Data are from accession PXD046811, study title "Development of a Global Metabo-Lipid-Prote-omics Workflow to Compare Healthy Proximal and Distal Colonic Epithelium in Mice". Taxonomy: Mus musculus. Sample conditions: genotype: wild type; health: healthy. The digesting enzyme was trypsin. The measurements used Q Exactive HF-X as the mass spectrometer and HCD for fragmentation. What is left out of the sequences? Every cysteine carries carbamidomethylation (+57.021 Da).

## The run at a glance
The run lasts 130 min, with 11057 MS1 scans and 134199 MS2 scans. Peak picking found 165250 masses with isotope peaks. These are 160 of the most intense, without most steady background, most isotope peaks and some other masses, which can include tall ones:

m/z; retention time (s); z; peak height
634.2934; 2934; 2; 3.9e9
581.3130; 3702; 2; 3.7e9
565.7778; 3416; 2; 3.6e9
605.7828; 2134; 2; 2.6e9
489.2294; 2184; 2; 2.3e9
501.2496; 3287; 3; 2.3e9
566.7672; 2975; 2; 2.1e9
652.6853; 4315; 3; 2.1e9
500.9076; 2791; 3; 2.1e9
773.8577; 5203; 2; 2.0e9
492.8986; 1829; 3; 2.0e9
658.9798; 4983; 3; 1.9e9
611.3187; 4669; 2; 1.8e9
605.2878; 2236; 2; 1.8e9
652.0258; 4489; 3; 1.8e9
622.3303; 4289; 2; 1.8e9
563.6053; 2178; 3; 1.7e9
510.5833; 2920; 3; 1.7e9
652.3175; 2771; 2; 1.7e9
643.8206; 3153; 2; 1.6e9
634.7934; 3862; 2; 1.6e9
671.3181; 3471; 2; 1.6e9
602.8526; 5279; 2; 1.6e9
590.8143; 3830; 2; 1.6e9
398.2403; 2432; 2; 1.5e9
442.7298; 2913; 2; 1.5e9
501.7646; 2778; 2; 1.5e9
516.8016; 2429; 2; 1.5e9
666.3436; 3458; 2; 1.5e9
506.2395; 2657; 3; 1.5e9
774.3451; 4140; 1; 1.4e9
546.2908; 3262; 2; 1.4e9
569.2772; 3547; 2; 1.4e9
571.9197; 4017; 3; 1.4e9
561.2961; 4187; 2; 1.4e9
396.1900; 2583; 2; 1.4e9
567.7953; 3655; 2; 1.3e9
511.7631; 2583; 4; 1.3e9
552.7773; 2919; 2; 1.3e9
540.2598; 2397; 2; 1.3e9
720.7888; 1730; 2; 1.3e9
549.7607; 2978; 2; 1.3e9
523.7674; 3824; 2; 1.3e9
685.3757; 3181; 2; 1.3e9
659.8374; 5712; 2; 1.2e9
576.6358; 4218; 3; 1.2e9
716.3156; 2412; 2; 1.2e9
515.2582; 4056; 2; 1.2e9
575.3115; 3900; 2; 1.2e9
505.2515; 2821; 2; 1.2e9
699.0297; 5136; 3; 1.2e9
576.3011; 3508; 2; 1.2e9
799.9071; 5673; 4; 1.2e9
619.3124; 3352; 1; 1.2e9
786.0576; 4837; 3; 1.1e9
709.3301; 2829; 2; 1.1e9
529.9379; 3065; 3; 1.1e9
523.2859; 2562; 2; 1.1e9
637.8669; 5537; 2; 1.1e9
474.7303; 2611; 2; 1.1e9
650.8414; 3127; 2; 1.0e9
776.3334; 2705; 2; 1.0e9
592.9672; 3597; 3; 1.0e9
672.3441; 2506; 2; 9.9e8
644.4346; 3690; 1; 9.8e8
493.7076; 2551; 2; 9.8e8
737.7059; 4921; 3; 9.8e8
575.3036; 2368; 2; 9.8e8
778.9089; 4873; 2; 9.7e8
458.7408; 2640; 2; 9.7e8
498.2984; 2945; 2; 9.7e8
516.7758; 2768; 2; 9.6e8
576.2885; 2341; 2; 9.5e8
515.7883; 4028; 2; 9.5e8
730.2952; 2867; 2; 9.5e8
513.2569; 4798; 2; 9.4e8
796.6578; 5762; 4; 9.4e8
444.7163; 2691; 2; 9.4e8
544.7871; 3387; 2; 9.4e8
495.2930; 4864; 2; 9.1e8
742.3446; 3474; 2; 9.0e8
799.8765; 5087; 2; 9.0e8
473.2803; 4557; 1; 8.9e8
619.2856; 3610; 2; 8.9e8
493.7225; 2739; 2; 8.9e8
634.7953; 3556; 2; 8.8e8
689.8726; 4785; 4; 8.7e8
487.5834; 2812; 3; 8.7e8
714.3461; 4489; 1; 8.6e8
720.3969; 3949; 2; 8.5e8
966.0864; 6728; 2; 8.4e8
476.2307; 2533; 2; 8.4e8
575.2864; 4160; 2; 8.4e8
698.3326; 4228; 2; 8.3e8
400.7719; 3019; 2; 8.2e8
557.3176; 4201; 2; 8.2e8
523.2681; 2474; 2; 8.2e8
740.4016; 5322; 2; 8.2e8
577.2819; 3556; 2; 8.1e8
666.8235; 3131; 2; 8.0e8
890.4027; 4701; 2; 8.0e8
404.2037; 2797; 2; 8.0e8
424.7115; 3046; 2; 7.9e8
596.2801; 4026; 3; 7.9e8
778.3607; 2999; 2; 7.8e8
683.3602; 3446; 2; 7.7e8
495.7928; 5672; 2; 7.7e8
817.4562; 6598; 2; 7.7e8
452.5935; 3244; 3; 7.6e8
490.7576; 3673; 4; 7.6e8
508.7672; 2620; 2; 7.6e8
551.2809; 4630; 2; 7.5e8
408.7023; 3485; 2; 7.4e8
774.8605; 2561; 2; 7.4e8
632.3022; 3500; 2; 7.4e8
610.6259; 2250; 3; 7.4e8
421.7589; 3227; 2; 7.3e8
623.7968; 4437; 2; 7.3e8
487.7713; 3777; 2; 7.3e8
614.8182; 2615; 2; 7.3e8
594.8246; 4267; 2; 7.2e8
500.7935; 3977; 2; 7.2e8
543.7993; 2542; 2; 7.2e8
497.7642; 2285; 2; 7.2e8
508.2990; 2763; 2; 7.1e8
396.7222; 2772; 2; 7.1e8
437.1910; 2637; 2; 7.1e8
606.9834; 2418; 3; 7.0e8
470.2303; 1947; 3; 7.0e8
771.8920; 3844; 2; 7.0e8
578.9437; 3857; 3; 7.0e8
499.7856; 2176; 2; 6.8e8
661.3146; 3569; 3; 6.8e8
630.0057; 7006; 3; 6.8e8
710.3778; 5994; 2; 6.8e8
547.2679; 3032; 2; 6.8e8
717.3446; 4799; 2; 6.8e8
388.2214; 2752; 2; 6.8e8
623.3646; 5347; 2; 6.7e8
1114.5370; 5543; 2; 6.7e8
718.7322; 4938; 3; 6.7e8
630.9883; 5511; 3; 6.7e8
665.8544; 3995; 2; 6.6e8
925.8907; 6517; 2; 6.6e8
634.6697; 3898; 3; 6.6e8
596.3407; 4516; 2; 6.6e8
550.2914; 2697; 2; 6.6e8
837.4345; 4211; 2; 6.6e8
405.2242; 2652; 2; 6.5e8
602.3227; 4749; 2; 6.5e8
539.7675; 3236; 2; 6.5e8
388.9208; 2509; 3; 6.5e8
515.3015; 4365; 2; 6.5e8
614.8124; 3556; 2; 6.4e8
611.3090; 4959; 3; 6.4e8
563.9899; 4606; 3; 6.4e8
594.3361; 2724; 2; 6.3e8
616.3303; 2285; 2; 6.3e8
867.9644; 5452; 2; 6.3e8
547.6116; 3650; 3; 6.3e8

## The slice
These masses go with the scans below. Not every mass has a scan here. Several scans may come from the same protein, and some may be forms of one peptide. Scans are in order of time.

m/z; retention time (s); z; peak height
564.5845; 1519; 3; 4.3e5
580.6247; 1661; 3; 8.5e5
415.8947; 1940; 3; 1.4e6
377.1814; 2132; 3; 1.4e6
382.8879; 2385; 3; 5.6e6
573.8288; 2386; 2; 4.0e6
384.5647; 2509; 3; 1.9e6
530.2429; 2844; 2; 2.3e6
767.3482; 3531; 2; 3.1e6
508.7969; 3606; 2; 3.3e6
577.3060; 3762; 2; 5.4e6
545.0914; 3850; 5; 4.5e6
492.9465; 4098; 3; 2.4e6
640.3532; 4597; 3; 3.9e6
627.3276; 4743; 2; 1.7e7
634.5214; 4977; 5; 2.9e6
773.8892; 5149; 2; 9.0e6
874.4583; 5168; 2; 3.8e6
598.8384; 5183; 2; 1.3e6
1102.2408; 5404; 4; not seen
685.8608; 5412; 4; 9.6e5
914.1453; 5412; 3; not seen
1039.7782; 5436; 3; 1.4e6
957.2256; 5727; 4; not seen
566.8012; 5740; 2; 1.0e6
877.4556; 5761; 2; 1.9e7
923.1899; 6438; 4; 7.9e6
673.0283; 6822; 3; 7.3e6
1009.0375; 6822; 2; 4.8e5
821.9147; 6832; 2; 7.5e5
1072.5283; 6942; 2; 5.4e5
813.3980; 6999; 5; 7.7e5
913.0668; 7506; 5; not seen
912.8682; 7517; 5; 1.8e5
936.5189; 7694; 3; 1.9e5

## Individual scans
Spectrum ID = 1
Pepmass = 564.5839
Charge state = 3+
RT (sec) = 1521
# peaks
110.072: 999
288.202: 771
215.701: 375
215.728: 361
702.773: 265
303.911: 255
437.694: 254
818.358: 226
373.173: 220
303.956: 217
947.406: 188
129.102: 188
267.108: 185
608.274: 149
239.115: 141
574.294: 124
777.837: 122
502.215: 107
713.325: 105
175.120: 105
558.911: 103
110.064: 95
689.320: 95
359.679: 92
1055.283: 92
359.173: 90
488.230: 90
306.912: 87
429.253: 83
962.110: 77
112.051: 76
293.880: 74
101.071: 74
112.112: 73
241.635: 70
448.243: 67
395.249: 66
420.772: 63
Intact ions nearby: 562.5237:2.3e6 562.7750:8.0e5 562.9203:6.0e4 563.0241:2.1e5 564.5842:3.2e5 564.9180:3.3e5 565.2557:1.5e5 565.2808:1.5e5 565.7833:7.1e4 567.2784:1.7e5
Plausible peptides:
* HEVNQHEEDGNDLR (99%)
From: Protein CUSTOS (Custos, Q3UY34)
What each peak is: y1 175.120, y2 288.202, y5 574.294, y6 689.320, y7 818.358, y8 947.406, y12 2+ 713.325, y13 2+ 777.837, b2 267.108, b5 608.274, b6 2+ 373.173, b7 2+ 437.694, b8 2+ 502.215, b12 2+ 702.773, a2 239.115, precursor-NH3 3+ 558.911, immonium Q 101.071, immonium H 110.072

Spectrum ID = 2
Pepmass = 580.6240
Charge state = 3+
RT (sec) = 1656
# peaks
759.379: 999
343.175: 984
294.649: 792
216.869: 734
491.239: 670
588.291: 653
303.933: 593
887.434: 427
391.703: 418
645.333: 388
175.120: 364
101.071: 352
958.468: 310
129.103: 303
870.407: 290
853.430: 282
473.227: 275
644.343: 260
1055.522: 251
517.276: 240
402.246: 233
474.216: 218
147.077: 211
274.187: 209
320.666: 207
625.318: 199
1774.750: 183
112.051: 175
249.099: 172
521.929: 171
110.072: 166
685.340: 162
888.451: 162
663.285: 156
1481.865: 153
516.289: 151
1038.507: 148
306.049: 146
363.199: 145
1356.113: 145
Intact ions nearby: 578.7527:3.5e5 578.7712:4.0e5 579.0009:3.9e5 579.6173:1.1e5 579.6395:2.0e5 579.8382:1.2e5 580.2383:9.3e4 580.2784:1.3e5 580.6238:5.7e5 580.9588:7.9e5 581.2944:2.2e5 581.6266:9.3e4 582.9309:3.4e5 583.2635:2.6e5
Plausible peptides:
* QHPQPPPAQNQN[+0.9840]QVR (60%)
* QHPQPPPAQN[+0.9840]QNQVR (20%)
* QHPQPPPAQNQ[+0.9840]NQVR (15%)
From: Zyxin (Zyx, Q62523)
What each peak is (best match): y1 175.120, y2 274.187, y3 402.246, y4 517.276, y5 645.333, y6 759.379, y7 887.434, y8 958.468, y9 1055.522, y11 2+ 625.318, b4 491.239, b5 588.291, b5 2+ 294.649, b6 685.340, b6 2+ 343.175, b7 2+ 391.703, b8 853.430, y7-NH3 870.407, y9-NH3 1038.507, b2-NH3 249.099, b4-H2O 473.227, b4-NH3 474.216, a1 101.071, immonium H 110.072

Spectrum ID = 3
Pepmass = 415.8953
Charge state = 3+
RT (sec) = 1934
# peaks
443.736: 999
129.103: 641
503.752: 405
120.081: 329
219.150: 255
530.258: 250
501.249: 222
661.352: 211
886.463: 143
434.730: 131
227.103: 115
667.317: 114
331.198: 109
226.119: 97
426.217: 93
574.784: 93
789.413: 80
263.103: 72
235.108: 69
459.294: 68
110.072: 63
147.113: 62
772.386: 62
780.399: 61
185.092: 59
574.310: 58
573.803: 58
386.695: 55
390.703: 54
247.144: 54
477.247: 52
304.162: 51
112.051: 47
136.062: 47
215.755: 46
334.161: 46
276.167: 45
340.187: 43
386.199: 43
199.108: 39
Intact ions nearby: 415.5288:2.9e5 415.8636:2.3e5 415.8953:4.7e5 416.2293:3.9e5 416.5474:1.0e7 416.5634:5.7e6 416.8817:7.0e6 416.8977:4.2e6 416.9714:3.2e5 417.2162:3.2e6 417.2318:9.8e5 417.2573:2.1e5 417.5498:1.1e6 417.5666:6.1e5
Plausible peptides:
* KCLVKSPEQ[+0.9840]R (25%)
From: Serine/threonine-protein kinase 3 (Stk3, Q9JI10), if the peptide is right
What each peak is: y2 304.162, y4 530.258

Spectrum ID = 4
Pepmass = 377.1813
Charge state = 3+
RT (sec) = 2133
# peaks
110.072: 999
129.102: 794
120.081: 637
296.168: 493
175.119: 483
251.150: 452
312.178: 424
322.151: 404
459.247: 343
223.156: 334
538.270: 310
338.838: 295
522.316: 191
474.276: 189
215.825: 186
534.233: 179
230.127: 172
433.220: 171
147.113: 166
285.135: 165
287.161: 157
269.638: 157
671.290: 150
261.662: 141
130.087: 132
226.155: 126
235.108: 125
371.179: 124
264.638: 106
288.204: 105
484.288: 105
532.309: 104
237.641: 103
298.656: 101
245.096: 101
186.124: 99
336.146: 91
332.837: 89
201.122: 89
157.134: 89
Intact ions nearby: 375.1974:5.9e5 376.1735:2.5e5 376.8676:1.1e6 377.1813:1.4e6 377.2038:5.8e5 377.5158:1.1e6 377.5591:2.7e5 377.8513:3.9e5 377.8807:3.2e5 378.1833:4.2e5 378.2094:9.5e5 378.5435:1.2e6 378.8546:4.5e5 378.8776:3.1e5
Plausible peptides:
* DFRDHFHR (99%)
From: Protein disulfide-isomerase TMX3 (Tmx3, Q8BXZ1)
What each peak is: y1 175.119, y2 312.178, y3 459.247, y3 2+ 230.127, y4 2+ 298.656, y7 3+ 338.838, b4 534.233, b5 671.290, b5 2+ 336.146, b2-H2O 245.096, a2 235.108, precursor-H2O 3+ 371.179, internal HF 285.135, immonium H 110.072, immonium F 120.081

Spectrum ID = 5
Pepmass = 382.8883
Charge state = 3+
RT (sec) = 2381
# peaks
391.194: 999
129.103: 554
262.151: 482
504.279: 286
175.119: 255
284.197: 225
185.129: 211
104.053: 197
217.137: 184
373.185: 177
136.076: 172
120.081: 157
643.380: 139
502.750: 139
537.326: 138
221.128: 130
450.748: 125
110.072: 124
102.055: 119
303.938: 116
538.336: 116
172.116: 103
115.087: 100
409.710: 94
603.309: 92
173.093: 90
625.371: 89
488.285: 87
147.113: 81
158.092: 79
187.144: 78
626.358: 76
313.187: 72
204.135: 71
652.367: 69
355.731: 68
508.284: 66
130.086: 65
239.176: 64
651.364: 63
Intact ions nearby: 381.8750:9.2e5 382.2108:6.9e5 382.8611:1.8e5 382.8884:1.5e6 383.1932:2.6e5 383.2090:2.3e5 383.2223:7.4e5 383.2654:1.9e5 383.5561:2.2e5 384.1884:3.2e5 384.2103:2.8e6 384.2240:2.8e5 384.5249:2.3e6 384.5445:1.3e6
Plausible peptides:
* IKVSNTLESR (90%)
From: V-type proton ATPase subunit E 1 (Atp6v1e1, P50518) (or a close relative)
What each peak is: y1 175.119, y2 262.151, y3 391.194, y4 504.279, b6 643.380, y1-NH3 158.092, y3-H2O 373.185, y9-H2O 2+ 508.284, b6-H2O 625.371, b6-NH3 626.358, b6-H2O 2+ 313.187, immonium E 102.055

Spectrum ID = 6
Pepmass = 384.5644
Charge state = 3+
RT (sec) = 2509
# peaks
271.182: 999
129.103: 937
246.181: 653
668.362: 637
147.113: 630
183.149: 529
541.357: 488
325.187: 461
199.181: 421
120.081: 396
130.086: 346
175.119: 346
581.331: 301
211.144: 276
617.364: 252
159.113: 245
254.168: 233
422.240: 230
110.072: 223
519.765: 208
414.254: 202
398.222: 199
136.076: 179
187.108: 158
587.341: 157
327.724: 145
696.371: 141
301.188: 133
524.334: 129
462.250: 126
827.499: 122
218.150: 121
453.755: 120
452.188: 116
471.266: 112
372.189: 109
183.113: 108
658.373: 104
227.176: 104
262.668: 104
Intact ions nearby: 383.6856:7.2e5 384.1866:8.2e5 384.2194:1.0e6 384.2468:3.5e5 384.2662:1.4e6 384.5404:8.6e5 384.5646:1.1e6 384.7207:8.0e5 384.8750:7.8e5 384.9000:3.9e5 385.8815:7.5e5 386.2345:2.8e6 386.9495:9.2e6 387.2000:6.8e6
Plausible peptides:
* PLNPIKQDVK (99%)
From: Inorganic pyrophosphatase (Ppa1, Q9D819)
What each peak is: y1 147.113, y2 246.181, y5 617.364, y7 827.499, y7 2+ 414.254, b2 211.144, b3 325.187, b4 422.240, b8 2+ 453.755, y1-H2O 129.103, y1-NH3 130.086, a2 183.149, internal KQD 372.189

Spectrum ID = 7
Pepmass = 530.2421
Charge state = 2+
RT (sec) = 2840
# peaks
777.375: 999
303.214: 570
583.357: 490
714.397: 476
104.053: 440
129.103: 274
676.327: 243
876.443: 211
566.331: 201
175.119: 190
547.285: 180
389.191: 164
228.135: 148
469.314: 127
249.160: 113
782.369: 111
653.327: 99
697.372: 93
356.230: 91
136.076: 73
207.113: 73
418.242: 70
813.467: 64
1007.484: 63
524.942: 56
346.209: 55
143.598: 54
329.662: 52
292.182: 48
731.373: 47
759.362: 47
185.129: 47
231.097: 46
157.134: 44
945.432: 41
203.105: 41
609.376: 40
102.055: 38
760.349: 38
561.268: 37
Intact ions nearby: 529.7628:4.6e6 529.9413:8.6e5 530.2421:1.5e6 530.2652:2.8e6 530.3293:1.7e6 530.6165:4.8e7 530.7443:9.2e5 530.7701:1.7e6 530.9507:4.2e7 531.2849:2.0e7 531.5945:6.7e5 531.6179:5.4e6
Plausible peptides:
* SFDGFSSGQK (60%)
From: Heme-binding protein 2 (Hebp2, Q9WU63), if the peptide is right
What each peak is: y6 653.327, y1-H2O 129.103, a2 207.113

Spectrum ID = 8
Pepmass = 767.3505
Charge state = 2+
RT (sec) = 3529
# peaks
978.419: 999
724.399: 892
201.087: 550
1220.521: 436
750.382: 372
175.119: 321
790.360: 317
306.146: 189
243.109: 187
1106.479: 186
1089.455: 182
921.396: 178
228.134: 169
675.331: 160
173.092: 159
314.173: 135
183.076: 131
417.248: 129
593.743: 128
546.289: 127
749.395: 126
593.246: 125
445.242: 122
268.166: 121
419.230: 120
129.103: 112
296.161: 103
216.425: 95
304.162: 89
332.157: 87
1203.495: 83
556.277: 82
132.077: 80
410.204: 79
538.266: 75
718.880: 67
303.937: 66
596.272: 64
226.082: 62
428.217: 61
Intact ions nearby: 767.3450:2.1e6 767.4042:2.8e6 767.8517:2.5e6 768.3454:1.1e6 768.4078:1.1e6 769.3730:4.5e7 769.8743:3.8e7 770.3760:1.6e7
Plausible peptides:
* EAINQGMDEELER (99%)
From: Pyruvate dehydrogenase E1 component subunit beta, mitochondrial (Pdhb, Q9D051)
What each peak is: y1 175.119, y2 304.162, y3 417.248, y4 546.289, y5 675.331, y6 790.360, y7 921.396, y8 978.419, y9 1106.479, y10 1220.521, b2 201.087, b3 314.173, b4 428.217, b5 556.277, y9-NH3 1089.455, y10-NH3 1203.495, b2-H2O 183.076, b3-H2O 296.161, b4-H2O 410.204, b5-H2O 538.266, b6-NH3 596.272, a2 173.092, internal IN 228.134, internal NQ 243.109

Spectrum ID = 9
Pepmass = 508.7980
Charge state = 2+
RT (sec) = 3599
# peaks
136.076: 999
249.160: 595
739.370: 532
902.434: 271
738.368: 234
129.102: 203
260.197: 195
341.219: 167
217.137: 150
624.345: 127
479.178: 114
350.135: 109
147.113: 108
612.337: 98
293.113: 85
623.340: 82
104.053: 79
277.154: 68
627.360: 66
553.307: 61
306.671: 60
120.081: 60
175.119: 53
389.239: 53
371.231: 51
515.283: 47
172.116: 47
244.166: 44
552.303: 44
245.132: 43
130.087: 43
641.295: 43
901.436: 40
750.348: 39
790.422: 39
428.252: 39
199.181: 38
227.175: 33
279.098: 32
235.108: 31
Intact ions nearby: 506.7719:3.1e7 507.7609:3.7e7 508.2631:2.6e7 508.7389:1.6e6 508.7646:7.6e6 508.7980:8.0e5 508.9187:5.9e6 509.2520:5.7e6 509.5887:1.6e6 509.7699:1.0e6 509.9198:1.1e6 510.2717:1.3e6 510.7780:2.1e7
Plausible peptides:
* ILYPIQGGR (30%)
From: Macrosialin (Cd68, P31996), if the peptide is right
What each peak is: y1 175.119, y6 627.360, y7 790.422, b2 227.175, a2 199.181, immonium Y 136.076
Probable second peptide in the scan: LYDAYELK, charge 2, m/z 507.76; its peaks: y1 147.113, y2 260.197, b2 277.154, y3 389.239, y4 552.303, y5 623.340, y6 738.368, y7 901.436

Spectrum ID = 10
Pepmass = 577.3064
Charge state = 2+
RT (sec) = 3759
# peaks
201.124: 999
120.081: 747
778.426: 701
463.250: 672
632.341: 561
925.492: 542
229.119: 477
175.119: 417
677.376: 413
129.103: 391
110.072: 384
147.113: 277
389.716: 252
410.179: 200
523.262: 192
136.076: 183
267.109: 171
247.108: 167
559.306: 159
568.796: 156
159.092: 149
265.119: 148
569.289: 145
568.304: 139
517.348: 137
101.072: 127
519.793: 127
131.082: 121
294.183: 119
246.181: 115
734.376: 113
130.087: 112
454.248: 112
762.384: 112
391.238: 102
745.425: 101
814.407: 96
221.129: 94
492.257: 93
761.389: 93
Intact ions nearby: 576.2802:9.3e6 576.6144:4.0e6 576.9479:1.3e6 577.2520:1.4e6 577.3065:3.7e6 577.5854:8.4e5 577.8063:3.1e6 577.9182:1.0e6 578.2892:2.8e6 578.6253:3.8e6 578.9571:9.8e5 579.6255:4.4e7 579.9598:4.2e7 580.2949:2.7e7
Plausible peptides:
* DLFTCTIKR (99%)
From: Cullin-associated NEDD8-dissociated protein 1 (Cand1, Q6ZQ38)
What each peak is: y1 175.119, y4 517.348, y5 677.376, y6 778.426, y6 2+ 389.716, y7 925.492, y7 2+ 463.250, y8 2+ 519.793, b2 229.119, y7-H2O 2+ 454.248, a2 201.124, precursor-H2O 2+ 568.304, precursor-NH3 2+ 568.796, immonium F 120.081

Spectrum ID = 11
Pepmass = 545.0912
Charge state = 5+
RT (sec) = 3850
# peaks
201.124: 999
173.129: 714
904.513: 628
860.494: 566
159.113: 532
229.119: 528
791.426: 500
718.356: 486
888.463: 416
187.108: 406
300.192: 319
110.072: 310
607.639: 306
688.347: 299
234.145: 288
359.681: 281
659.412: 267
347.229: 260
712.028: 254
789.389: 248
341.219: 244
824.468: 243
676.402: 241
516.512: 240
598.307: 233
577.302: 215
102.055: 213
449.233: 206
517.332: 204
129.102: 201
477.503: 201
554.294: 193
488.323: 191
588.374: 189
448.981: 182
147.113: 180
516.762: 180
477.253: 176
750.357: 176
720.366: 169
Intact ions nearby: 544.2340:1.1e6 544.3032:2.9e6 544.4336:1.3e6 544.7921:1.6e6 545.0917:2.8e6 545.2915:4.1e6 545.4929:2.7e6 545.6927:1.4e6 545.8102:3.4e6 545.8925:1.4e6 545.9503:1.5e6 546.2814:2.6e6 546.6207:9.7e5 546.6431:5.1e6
Plausible peptides:
* [-17.0265]-QGTHITVVAHSRPVGHCLEAAAVLSK (90%)
From: Pyruvate dehydrogenase E1 component subunit beta, mitochondrial (Pdhb, Q9D051)
What each peak is: y1 147.113, y2 234.145, y3 347.229, y5 517.332, y6 588.374, y7 659.412, b7 720.366, b16 3+ 554.294, b17 3+ 607.639, b19 3+ 688.347, b20 3+ 712.028, y1-H2O 129.102, immonium E 102.055, immonium H 110.072
Probable second peptide in the scan: SVIDTSTIVR, charge 2, m/z 545.81; its peaks: b2 187.108, b3 300.192, y4 488.323, y6 676.402, y7 791.426, y8 904.513

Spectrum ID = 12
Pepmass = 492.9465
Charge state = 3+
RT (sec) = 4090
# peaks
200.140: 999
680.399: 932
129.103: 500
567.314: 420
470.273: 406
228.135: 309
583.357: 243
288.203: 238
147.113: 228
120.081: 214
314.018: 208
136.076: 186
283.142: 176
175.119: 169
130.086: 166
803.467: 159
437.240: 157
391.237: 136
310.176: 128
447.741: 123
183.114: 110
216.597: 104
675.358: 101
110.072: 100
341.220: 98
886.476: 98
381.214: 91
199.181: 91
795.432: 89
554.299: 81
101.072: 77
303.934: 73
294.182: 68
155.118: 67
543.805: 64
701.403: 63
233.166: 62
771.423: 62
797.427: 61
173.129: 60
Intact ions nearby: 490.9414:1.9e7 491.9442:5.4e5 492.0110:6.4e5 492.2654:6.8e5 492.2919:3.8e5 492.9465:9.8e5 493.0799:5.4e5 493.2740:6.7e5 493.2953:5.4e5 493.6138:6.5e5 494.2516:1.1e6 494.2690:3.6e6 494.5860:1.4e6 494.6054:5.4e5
Plausible peptides:
* VRVDLPDKYPFK (99%)
From: Ubiquitin-conjugating enzyme E2 H (Ube2h, P62257)
What each peak is: y1 147.113, y2 294.182, y3 391.237, y4 554.299, y6 797.427, y7 2+ 447.741, b4 470.273, b5 583.357, b7 795.432, b9 2+ 543.805, y1-H2O 129.103, y1-NH3 130.086, immonium F 120.081, immonium Y 136.076

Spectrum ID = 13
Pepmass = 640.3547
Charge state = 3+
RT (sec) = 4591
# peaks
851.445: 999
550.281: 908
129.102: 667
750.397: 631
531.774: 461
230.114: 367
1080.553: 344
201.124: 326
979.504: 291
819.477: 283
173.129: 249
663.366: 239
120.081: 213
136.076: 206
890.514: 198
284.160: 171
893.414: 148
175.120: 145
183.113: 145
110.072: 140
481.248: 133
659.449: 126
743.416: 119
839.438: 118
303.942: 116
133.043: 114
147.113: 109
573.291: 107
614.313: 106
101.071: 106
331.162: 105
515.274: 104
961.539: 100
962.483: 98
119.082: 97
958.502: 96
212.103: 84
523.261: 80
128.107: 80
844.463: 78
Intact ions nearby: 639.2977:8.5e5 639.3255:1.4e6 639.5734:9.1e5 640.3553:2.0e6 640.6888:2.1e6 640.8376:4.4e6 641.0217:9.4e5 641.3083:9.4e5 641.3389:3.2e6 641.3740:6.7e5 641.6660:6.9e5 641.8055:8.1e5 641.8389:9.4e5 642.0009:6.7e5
Plausible peptides:
* KLALDMATNAACASLLKK (90%)
From: Osteoclast-stimulating factor 1 (Ostf1, Q62422)
What each peak is: y1 147.113, y6 659.449, y7 819.477, y8 890.514, y16 2+ 839.438, b7 743.416, b8 844.463, b9 958.502, b10 2+ 515.274, y1-H2O 129.102, immonium C(cam) 133.043

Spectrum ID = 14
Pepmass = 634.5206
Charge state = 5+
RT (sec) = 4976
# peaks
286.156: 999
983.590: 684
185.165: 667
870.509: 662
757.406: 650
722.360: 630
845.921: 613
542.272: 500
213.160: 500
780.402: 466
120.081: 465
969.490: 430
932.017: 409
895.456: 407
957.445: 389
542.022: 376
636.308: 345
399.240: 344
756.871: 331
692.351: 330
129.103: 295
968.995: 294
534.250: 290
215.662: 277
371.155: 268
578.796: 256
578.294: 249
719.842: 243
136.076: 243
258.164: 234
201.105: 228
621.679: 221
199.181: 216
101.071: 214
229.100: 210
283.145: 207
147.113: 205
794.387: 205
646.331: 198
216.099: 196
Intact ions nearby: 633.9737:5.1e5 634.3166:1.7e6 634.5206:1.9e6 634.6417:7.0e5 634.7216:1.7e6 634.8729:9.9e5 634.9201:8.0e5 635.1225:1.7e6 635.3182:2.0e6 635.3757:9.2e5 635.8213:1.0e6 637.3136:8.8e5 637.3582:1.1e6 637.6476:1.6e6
Plausible peptides: unidentified

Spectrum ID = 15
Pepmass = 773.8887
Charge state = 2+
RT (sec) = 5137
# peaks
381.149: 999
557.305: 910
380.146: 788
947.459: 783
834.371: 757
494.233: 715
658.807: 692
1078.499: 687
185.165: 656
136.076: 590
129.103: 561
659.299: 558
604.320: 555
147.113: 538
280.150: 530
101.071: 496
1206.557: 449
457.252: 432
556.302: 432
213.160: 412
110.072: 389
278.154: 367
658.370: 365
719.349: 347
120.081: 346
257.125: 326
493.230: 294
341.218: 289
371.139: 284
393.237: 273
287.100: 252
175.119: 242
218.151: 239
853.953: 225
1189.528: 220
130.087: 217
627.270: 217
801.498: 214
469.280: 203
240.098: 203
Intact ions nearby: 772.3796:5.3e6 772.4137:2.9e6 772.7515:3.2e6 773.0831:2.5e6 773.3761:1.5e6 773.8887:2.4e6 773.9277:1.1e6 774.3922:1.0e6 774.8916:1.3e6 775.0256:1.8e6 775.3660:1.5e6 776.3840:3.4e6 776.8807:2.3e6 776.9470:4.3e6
Plausible peptides:
* LVQQMLDDFGPQR (99%)
From: Uroporphyrinogen decarboxylase (Urod, P70697)
What each peak is: y1 175.119, y4 457.252, y5 604.320, y6 719.349, y7 834.371, y8 947.459, y9 1078.499, y10 1206.557, b2 213.160, b3 341.218, b4 469.280, y10-NH3 1189.528, y11-H2O 2+ 658.807, y11-NH3 2+ 659.299, a2 185.165, internal QQ 257.125, immonium Q 101.071, immonium F 120.081

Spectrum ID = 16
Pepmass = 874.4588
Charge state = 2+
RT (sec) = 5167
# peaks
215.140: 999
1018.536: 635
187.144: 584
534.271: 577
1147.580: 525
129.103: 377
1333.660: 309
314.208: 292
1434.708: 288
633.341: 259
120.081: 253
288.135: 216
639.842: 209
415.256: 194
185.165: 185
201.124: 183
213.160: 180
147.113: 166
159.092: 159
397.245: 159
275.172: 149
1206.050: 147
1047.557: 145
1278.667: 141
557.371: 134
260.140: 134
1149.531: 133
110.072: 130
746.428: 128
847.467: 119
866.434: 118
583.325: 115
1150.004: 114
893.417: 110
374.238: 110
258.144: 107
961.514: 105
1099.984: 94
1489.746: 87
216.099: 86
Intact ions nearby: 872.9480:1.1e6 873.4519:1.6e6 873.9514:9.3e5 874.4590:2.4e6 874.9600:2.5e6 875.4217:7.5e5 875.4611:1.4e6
Plausible peptides:
* TLVTWEGNTLVCVQK (99%)
From: Retinol-binding protein 2 (Rbp2, Q08652)
What each peak is: y1 147.113, y2 275.172, y3 374.238, y4 534.271, y5 633.341, y6 746.428, y7 847.467, y8 961.514, y9 1018.536, y10 1147.580, y11 1333.660, y12 1434.708, b2 215.140, b3 314.208, b4 415.256, y1-H2O 129.103, y2-NH3 258.144, b4-H2O 397.245, b5-H2O 583.325, a2 187.144, internal LV-CO 185.165, internal VT 201.124, internal LV 213.160, internal NT 216.099, internal TW-CO 260.140, internal TW 288.135, immonium W 159.092

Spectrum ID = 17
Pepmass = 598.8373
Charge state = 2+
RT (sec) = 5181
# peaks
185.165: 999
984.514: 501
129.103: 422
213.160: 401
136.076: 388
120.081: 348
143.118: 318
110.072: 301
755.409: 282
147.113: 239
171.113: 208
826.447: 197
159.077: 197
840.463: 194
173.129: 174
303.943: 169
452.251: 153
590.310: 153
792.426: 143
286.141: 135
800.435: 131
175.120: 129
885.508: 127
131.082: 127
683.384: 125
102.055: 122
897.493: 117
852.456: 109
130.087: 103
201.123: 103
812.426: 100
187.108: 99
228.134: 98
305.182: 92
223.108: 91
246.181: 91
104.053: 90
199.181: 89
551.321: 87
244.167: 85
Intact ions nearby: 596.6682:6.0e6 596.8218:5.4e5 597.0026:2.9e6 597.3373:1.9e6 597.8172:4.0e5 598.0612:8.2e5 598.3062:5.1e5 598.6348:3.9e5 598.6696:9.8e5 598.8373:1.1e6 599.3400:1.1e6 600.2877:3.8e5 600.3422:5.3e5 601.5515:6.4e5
Plausible peptides:
* VLSAAGFVFTGK (99%)
From: Baculoviral IAP repeat-containing protein 1a (Naip1, Q9QWK5) (or a close relative)
What each peak is: y1 147.113, y3 305.182, y4 452.251, y5 551.321, y7 755.409, y8 826.447, y10 984.514, b2 213.160, y1-H2O 129.103, y1-NH3 130.087, y2-NH3 187.108, a2 185.165, internal SA-CO 131.082, internal SA 159.077, internal LS-CO 173.129, internal LS 201.123, immonium F 120.081

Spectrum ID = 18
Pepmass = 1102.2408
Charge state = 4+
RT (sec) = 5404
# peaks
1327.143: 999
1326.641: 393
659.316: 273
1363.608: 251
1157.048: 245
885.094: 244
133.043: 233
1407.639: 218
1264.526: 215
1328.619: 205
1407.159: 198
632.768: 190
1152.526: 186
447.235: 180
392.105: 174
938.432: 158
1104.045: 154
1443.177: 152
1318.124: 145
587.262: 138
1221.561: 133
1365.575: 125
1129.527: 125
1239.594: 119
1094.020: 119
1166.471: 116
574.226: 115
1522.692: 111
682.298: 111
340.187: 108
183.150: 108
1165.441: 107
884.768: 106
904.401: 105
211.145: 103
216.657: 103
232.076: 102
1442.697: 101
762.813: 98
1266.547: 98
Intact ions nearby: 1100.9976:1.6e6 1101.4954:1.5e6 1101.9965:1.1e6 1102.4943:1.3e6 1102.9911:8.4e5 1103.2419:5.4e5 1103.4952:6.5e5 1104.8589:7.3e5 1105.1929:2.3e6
Plausible peptides:
* AYHPQCFTCVVCACPLEGTSFIVDQANQPHCVPDYHK (90%)
From: Zyxin (Zyx, Q62523)
What each peak is: y3 447.235, y5 659.316, y9 1152.526, y15 2+ 904.401, y20 2+ 1157.048, y21 2+ 1221.561, y23 2+ 1326.641, y23 3+ 884.768, b9 1165.441, b10 1264.526, b10 2+ 632.768, b11 1363.608, b11 2+ 682.298, y23-NH3 2+ 1318.124, b9-H2O 2+ 574.226, internal PLE 340.187, internal CAC 392.105, immonium C(cam) 133.043, y23 2+ isotope 1327.143

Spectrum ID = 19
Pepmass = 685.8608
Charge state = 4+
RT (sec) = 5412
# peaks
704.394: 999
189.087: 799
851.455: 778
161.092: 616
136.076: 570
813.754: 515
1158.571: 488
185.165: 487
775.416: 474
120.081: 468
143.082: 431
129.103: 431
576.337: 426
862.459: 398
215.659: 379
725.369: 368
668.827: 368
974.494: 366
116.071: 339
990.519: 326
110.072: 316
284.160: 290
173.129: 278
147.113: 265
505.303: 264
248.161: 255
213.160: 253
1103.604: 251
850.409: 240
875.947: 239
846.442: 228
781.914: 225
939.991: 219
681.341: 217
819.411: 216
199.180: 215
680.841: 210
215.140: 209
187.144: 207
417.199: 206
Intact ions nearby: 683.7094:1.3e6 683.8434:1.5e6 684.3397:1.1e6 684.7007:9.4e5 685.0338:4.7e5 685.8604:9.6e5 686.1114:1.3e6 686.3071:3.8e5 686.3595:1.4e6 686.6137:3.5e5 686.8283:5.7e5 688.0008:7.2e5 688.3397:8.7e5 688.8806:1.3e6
Plausible peptides:
* STLDVADRTELADHLIQSAGAASAVTK (90%)
From: Interferon-inducible protein AIM2 (Aim2, Q91VJ1)
What each peak is: y1 147.113, y2 248.161, y5 505.303, y6 576.337, y8 704.394, y10 862.459, y11 990.519, y12 1103.604, y24 3+ 813.754, y25 3+ 851.455, b2 189.087, b4 417.199, b15 2+ 819.411, b16 2+ 875.947, b17 2+ 939.991, y1-H2O 129.103, y2-NH3 2+ 116.071, b3-H2O 284.160, b18-H2O 2+ 974.494, a2 161.092, internal AA 143.082, internal TL-CO 187.144, internal TL 215.140, immonium H 110.072

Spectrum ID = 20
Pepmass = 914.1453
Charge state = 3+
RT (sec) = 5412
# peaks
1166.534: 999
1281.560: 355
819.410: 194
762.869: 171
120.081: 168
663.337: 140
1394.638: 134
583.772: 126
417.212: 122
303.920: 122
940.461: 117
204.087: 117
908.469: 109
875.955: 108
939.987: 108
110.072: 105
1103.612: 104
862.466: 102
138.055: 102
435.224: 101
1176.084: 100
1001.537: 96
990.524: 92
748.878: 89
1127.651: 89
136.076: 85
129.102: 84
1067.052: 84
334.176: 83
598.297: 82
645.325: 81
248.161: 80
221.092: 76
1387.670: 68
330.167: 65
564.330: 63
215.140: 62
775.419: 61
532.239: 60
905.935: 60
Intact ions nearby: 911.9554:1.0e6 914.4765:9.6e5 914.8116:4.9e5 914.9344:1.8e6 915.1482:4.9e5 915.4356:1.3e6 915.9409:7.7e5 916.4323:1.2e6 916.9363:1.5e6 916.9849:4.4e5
The same neutral mass as scan 19, in a different charge state and at about the same time. Recurring here: that scan's b15 2+, b16 2+, b17 2+, y2, y10, y11 and y12.
Plausible peptides:
* STLDVADRTELADHLIQSAGAASAVTK (90%)
From: Interferon-inducible protein AIM2 (Aim2, Q91VJ1)
What each peak is: y2 248.161, y10 862.466, y11 990.524, y12 1103.612, b13 1387.670, b14 2+ 762.869, b15 2+ 819.410, b16 2+ 875.955, b17 2+ 939.987, y1-H2O 129.102, precursor-NH3 3+ 908.469, internal TLD 330.167, immonium H 110.072
Probable second peptide in the scan: YGLTLDPEADSEYLSR, charge 2, m/z 914.94; its peaks: b2 221.092, b3 334.176, b4 435.224, b6 663.337, y10 1166.534, y11 1281.560, y12 1394.638

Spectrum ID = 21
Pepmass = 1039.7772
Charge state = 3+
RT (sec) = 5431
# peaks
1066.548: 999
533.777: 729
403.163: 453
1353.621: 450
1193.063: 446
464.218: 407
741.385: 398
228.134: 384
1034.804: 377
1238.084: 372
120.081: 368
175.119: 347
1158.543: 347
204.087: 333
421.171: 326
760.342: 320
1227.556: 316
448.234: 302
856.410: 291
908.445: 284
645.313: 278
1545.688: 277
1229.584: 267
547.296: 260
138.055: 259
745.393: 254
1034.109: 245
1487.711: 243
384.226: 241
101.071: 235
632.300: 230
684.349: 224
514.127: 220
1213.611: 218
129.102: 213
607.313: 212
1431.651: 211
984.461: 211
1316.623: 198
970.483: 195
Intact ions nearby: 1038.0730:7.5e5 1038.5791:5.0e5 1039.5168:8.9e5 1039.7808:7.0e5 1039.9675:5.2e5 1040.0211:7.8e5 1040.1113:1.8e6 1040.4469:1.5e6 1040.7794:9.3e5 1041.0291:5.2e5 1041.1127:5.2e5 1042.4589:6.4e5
Plausible peptides: unassigned

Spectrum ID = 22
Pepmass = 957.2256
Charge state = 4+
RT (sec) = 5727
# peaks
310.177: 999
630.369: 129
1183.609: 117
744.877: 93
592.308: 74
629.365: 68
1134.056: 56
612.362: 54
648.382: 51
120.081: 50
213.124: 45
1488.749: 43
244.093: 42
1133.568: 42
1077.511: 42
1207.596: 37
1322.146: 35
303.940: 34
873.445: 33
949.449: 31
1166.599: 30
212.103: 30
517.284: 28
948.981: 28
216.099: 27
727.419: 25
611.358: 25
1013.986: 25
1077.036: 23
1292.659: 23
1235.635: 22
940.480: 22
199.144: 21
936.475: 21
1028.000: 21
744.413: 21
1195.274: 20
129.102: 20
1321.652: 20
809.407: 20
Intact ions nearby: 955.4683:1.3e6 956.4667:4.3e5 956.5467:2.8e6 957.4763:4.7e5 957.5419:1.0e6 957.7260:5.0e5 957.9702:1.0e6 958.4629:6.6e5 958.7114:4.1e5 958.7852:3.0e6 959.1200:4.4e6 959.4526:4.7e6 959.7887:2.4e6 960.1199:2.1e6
Plausible peptides:
* AGSTALYWACHGGHKDIVEVLFTQPNVELNQQNK at M+1 (20%)
* AGSTALYWACHGGHKDIVEVLFTQ[+0.9840]PNVELNQQNK (10%)
From: Osteoclast-stimulating factor 1 (Ostf1, Q62422), if the peptide is right
What each peak is (best match): y6 744.413, y7 873.445, y10 1183.609, y10 2+ 592.308, b3 216.099, b20 2+ 1077.036, b21 2+ 1133.568, b24 2+ 1321.652, y1-H2O 129.102, y10-NH3 1166.599, immonium F 120.081, b24 2+ isotope 1322.146

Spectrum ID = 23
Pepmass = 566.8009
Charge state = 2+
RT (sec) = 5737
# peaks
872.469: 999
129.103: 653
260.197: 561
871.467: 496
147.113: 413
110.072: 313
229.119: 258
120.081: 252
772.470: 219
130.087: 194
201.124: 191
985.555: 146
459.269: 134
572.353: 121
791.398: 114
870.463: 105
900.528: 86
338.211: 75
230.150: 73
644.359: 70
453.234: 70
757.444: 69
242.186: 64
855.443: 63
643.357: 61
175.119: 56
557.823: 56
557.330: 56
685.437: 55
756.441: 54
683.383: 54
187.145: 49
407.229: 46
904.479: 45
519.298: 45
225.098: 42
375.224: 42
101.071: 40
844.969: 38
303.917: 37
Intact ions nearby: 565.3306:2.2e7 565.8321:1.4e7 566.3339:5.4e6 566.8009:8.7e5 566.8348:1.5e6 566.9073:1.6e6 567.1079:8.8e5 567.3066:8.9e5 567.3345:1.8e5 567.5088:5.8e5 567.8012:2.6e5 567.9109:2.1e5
Plausible peptides:
* DLIAEAMEIK (90%)
From: Serine/threonine-protein kinase 3 (Stk3, Q9JI10)
What each peak is: y1 147.113, y2 260.197, y7 791.398, y8 904.479, b2 229.119, y1-H2O 129.103, y1-NH3 130.087, y2-H2O 242.186, a2 201.124

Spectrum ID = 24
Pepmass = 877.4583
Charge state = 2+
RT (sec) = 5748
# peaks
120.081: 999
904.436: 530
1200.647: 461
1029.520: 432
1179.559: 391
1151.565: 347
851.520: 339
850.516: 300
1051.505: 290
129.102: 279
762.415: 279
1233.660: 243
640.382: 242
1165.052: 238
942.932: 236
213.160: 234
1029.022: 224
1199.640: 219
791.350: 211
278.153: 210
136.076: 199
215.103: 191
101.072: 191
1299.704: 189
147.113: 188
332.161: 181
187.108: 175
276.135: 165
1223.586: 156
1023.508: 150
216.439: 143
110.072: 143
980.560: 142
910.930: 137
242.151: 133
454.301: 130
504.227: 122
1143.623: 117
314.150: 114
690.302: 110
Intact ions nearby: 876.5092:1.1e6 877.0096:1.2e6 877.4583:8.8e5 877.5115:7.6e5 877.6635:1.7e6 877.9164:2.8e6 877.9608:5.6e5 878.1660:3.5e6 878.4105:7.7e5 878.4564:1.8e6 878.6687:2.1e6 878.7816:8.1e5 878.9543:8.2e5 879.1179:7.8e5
Plausible peptides:
* KFMNPFNLPNLYQK (60%)
From: Stress-induced-phosphoprotein 1 (Stip1, Q60864), if the peptide is right
What each peak is: y1 147.113, y6 762.415, y10 1233.660, y1-H2O 129.102, b4-NH3 504.227, immonium Q 101.072, immonium F 120.081, immonium Y 136.076
Probable second peptide in the scan: FRCPETLFQPSFIGM[+15.9949]ESAGIHETTYNSIMK, charge 4, m/z 877.67; its peaks: y2 278.153, b5 690.302, b6 791.350, b7 904.436, b8 1051.505, b9 1179.559

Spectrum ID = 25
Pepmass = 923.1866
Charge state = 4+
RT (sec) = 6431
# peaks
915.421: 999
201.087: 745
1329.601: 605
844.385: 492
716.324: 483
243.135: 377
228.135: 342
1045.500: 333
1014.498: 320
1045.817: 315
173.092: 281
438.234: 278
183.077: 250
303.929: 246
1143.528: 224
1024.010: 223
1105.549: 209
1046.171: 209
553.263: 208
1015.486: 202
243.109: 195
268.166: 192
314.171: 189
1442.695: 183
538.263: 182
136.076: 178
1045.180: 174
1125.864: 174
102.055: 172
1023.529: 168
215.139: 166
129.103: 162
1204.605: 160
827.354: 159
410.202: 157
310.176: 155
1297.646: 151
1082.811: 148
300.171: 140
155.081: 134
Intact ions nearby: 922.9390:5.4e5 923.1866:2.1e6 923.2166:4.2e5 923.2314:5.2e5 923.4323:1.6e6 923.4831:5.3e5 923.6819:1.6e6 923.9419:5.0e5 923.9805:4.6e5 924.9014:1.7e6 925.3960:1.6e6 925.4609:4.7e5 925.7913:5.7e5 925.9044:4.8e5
Plausible peptides:
* EAINQGMDEELER[+0.9840]DEKVFLLGEEVAQYDGAYK (25%)
* EAINQGMDEELERDEKVFLLGEEVAQYDGAYK at M+1 (5%)
From: Pyruvate dehydrogenase E1 component subunit beta, mitochondrial (Pdhb, Q9D051), if the peptide is right
What each peak is (best match): y2 310.176, y4 438.234, y5 553.263, y6 716.324, y7 844.385, y8 915.421, y9 1014.498, y10 1143.528, y12 1329.601, y13 1442.695, y27 3+ 1045.500, b2 201.087, b3 314.171, y1-H2O 129.103, y7-NH3 827.354, b2-H2O 183.077, b4-H2O 410.202, b5-H2O 538.263, a1 102.055, a2 173.092, internal EL-CO 215.139, internal IN 228.135, internal NQ 243.109, internal EL 243.135, immonium Y 136.076

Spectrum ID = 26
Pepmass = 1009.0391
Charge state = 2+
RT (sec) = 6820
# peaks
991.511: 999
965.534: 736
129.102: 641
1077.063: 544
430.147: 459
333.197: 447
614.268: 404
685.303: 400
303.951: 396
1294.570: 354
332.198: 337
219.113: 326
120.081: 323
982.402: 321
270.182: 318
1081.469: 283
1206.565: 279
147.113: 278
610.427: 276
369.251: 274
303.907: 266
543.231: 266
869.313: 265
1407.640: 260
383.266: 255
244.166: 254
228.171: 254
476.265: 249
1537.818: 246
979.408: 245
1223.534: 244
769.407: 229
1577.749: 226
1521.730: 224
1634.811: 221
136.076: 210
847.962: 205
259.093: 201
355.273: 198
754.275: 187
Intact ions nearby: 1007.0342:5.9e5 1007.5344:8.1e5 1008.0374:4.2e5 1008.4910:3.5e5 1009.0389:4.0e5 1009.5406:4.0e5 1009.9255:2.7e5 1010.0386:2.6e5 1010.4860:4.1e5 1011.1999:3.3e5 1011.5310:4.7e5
Plausible peptides:
* VKVLGILAMIDEGETDWK (90%)
From: Inorganic pyrophosphatase (Ppa1, Q9D819)
What each peak is: y1 147.113, y2 333.197, y8 979.408, y10 1223.534, y11 1294.570, y12 1407.640, y14 1577.749, b2 228.171, b6 610.427, y1-H2O 129.102

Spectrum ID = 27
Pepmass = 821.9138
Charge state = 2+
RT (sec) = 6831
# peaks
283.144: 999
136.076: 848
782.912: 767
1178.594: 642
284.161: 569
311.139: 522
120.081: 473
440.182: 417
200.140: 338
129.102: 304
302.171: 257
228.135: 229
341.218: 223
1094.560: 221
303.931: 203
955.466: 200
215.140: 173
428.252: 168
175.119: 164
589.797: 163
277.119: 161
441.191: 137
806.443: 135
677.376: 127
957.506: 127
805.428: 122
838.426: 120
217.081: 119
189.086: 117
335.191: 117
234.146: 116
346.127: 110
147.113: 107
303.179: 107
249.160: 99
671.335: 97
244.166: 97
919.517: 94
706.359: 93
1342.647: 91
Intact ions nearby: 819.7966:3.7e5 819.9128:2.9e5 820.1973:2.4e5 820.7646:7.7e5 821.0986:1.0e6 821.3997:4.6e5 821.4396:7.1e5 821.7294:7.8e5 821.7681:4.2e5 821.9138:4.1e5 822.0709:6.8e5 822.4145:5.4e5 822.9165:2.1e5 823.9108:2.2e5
Plausible peptides:
* TSIYPFLDFMPSPK (98%)
From: Biotinidase (Btd, Q8CIF4)
What each peak is: y1 147.113, y2 244.166, y4 428.252, y6 706.359, y10 1178.594, y10 2+ 589.797, y11 2+ 671.335, b2 189.086, b3 302.171, y1-H2O 129.102, b3-H2O 284.161, immonium F 120.081, immonium Y 136.076
Probable second peptide in the scan: YFEITDEPPYIHFLNTFTSK, charge 3, m/z 821.40; its peaks: y2 234.146, b2 311.139, y3 335.191, b3 440.182, y8 957.506, y9 1094.560

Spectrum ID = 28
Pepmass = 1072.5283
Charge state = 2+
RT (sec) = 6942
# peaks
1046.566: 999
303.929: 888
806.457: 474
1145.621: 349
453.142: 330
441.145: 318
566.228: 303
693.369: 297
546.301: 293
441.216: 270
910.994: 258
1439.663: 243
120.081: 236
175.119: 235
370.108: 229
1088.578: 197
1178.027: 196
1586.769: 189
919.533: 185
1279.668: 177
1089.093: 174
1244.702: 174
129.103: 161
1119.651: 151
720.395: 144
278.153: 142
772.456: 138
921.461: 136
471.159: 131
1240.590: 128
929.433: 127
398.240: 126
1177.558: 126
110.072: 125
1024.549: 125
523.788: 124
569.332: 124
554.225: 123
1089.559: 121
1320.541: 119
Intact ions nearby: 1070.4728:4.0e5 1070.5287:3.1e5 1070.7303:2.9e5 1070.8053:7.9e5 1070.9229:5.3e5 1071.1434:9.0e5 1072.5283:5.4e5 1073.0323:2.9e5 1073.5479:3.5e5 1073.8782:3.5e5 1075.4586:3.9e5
Plausible peptides:
* LGVQCFCCSLILFGNSLR (99%)
From: Baculoviral IAP repeat-containing protein 1a (Naip1, Q9QWK5) (or a close relative)
What each peak is: y1 175.119, y5 546.301, y6 693.369, y7 806.457, y8 919.533, y10 1119.651, y11 1279.668, y13 1586.769, b4 398.240, y15-NH3 2+ 929.433, immonium F 120.081

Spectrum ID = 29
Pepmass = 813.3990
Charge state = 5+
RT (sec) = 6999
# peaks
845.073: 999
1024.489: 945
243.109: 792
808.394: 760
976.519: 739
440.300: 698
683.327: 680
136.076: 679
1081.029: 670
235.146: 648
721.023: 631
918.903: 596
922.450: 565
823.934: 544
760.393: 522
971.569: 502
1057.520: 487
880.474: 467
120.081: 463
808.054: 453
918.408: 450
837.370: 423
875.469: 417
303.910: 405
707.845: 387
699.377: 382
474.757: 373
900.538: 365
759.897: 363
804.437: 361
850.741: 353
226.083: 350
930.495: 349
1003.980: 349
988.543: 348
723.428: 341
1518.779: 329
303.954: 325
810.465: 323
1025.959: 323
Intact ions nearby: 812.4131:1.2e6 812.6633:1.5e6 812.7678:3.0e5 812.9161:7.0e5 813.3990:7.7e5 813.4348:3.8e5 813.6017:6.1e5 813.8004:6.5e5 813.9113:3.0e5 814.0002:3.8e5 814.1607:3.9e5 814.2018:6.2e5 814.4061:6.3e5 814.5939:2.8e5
Plausible peptides:
* LRGLPWSCSIEDVQNFLSDCTIHDGVAGVHFIYTR (90%)
From: Heterogeneous nuclear ribonucleoprotein F (Hnrnpf, Q9Z2X1)
What each peak is: y5 699.377, y18 2+ 1024.489, y18 3+ 683.327, y19 2+ 1081.029, y19 3+ 721.023, y21 3+ 808.054, y22 3+ 850.741, b4 440.300, b6 723.428, b7 810.465, b9 1057.520, b12 2+ 707.845, immonium F 120.081, immonium Y 136.076, y21 3+ isotope 808.394

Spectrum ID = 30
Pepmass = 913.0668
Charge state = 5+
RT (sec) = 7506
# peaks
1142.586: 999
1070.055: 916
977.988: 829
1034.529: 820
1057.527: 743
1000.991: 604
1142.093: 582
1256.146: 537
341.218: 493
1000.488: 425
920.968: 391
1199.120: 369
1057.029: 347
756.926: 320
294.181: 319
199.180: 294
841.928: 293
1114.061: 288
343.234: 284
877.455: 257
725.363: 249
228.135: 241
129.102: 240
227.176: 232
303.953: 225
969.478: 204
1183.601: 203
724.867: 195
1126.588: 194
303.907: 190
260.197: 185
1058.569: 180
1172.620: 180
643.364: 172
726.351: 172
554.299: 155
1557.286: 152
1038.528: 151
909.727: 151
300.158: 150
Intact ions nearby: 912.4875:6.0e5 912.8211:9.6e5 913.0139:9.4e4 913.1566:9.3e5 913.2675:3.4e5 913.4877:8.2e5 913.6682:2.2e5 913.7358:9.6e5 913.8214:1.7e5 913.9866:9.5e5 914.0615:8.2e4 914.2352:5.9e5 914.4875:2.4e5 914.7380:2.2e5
Plausible peptides:
* IDALSCLYVILCNHSPQVFHPHVQALVPPVVACVGDPFYK at M+1 (25%)
* IDALSCLYVILCN[+0.9840]HSPQVFHPHVQALVPPVVACVGDPFYK (20%)
From: Cullin-associated NEDD8-dissociated protein 1 (Cand1, Q6ZQ38), if the peptide is right
What each peak is (best match): y4 554.299, y6 726.351, y13 2+ 724.867, b3 300.158, y1-H2O 129.102, y13 2+ isotope 725.363

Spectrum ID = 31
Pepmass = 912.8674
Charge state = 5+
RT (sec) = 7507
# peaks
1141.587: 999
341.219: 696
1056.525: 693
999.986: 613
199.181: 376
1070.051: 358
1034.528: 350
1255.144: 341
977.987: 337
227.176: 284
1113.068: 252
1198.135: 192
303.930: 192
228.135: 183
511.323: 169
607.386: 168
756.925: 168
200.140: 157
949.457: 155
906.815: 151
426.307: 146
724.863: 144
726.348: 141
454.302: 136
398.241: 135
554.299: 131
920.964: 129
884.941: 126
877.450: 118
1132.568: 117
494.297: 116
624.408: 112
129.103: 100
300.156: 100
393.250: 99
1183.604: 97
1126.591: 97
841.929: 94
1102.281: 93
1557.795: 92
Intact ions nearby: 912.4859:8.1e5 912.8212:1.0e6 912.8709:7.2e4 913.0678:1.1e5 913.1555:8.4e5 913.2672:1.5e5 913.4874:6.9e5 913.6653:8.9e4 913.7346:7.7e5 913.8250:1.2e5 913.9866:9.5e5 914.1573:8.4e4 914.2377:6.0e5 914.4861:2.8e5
Plausible peptides:
* IDALSCLYVILCNHSPQVFHPHVQALVPPVVACVGDPFYK (60%)
From: Cullin-associated NEDD8-dissociated protein 1 (Cand1, Q6ZQ38), if the peptide is right
What each peak is: y4 554.299, y6 726.348, y13 2+ 724.863, b3 300.156, y1-H2O 129.103

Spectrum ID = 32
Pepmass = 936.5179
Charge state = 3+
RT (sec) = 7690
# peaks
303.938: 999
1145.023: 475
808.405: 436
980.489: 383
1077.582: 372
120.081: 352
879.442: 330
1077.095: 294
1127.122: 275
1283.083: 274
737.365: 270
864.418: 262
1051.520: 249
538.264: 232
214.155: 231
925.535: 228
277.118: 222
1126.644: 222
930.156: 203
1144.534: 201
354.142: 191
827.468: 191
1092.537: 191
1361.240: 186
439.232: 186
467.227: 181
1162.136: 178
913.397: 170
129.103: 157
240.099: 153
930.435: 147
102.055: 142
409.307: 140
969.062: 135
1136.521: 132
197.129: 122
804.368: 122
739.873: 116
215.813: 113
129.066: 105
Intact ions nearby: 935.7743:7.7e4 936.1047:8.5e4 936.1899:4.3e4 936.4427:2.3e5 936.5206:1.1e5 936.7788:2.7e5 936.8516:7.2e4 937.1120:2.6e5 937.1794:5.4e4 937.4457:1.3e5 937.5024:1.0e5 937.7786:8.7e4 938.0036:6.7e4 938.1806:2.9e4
Plausible peptides:
* QQNLAVSESPVTPSALAELLNLLDRK at M+1 (55%)
From: Glutamyl-tRNA(Gln) amidotransferase subunit B, mitochondrial (Gatb, Q99JT1), if the peptide is right
What each peak is: y15 2+ 827.468, y17 2+ 925.535, y18 2+ 969.062, y20 2+ 1077.095, y21 2+ 1126.644, y22 2+ 1162.136, y1-H2O 129.103, b2-NH3 240.099, b3-NH3 354.142, b4-NH3 467.227, b5-NH3 538.264, immonium E 102.055

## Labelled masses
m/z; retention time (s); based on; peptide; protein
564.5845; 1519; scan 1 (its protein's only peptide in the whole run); HEVNQHEEDGNDLR; Custos (rests on one peptide)
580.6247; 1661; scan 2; QHPQPPPAQNQN[+0.9840]QVR (site uncertain); Zyx
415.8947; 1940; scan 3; KCLVKSPEQ[+0.9840]R (only a guess); Stk3, if the peptide is right
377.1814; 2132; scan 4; DFRDHFHR; Tmx3
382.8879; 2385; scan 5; IKVSNTLESR; Atp6v1e1 (or a close relative)
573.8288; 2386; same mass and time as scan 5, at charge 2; IKVSNTLESR; Atp6v1e1 (or a close relative)
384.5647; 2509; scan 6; PLNPIKQDVK; Ppa1
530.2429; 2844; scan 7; SFDGFSSGQK (uncertain); Hebp2, if the peptide is right
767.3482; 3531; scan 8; EAINQGMDEELER; Pdhb
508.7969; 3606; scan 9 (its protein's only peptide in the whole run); ILYPIQGGR (only a guess); Cd68, if the peptide is right (rests on one peptide)
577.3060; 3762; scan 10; DLFTCTIKR; Cand1
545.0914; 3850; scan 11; [-17.0265]-QGTHITVVAHSRPVGHCLEAAAVLSK; Pdhb
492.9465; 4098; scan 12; VRVDLPDKYPFK; Ube2h
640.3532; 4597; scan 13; KLALDMATNAACASLLKK; Ostf1
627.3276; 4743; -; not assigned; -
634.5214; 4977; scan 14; not assigned; -
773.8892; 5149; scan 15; LVQQMLDDFGPQR; Urod
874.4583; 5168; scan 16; TLVTWEGNTLVCVQK; Rbp2
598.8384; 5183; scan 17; VLSAAGFVFTGK; Naip1 (or a close relative)
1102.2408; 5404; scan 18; AYHPQCFTCVVCACPLEGTSFIVDQANQPHCVPDYHK; Zyx
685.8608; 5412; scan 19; STLDVADRTELADHLIQSAGAASAVTK; Aim2
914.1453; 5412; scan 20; STLDVADRTELADHLIQSAGAASAVTK; Aim2
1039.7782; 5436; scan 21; not assigned; -
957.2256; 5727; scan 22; AGSTALYWACHGGHKDIVEVLFTQPNVELNQQNK at M+1 (only a guess); Ostf1, if the peptide is right
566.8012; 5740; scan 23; DLIAEAMEIK; Stk3
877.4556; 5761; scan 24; KFMNPFNLPNLYQK (uncertain); Stip1, if the peptide is right
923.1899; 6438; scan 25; EAINQGMDEELER[+0.9840]DEKVFLLGEEVAQYDGAYK (only a guess); Pdhb, if the peptide is right
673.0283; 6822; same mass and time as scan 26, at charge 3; VKVLGILAMIDEGETDWK; Ppa1
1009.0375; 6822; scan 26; VKVLGILAMIDEGETDWK; Ppa1
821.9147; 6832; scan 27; TSIYPFLDFMPSPK; Btd
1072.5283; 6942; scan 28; LGVQCFCCSLILFGNSLR; Naip1 (or a close relative)
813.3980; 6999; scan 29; LRGLPWSCSIEDVQNFLSDCTIHDGVAGVHFIYTR; Hnrnpf
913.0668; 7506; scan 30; IDALSCLYVILCNHSPQVFHPHVQALVPPVVACVGDPFYK at M+1 (only a guess); Cand1, if the peptide is right
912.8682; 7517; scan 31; IDALSCLYVILCNHSPQVFHPHVQALVPPVVACVGDPFYK (uncertain); Cand1, if the peptide is right
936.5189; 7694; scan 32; QQNLAVSESPVTPSALAELLNLLDRK at M+1 (uncertain); Gatb, if the peptide is right

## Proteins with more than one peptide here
- Scans 2 and 18: 2 peptides of Zyxin (Zyx, Q62523). These scans cover residues 321-335 and 454-490 of its 564 residues.
- Scans 6 and 26: 2 peptides of Inorganic pyrophosphatase (Ppa1, Q9D819). These scans cover residues 65-74 and 138-155 of its 289 residues.
- Scans 8 and 11: 2 peptides of Pyruvate dehydrogenase E1 component subunit beta, mitochondrial (Pdhb, Q9D051). These scans cover residues 37-49 and 233-258 of its 359 residues. Scan 25 may belong here too.
- Scans 17 and 28: 2 peptides of Baculoviral IAP repeat-containing protein 1a (Naip1, Q9QWK5). These scans cover residues 93-110 and 180-191 of its 1403 residues. Each could also come from a close relative.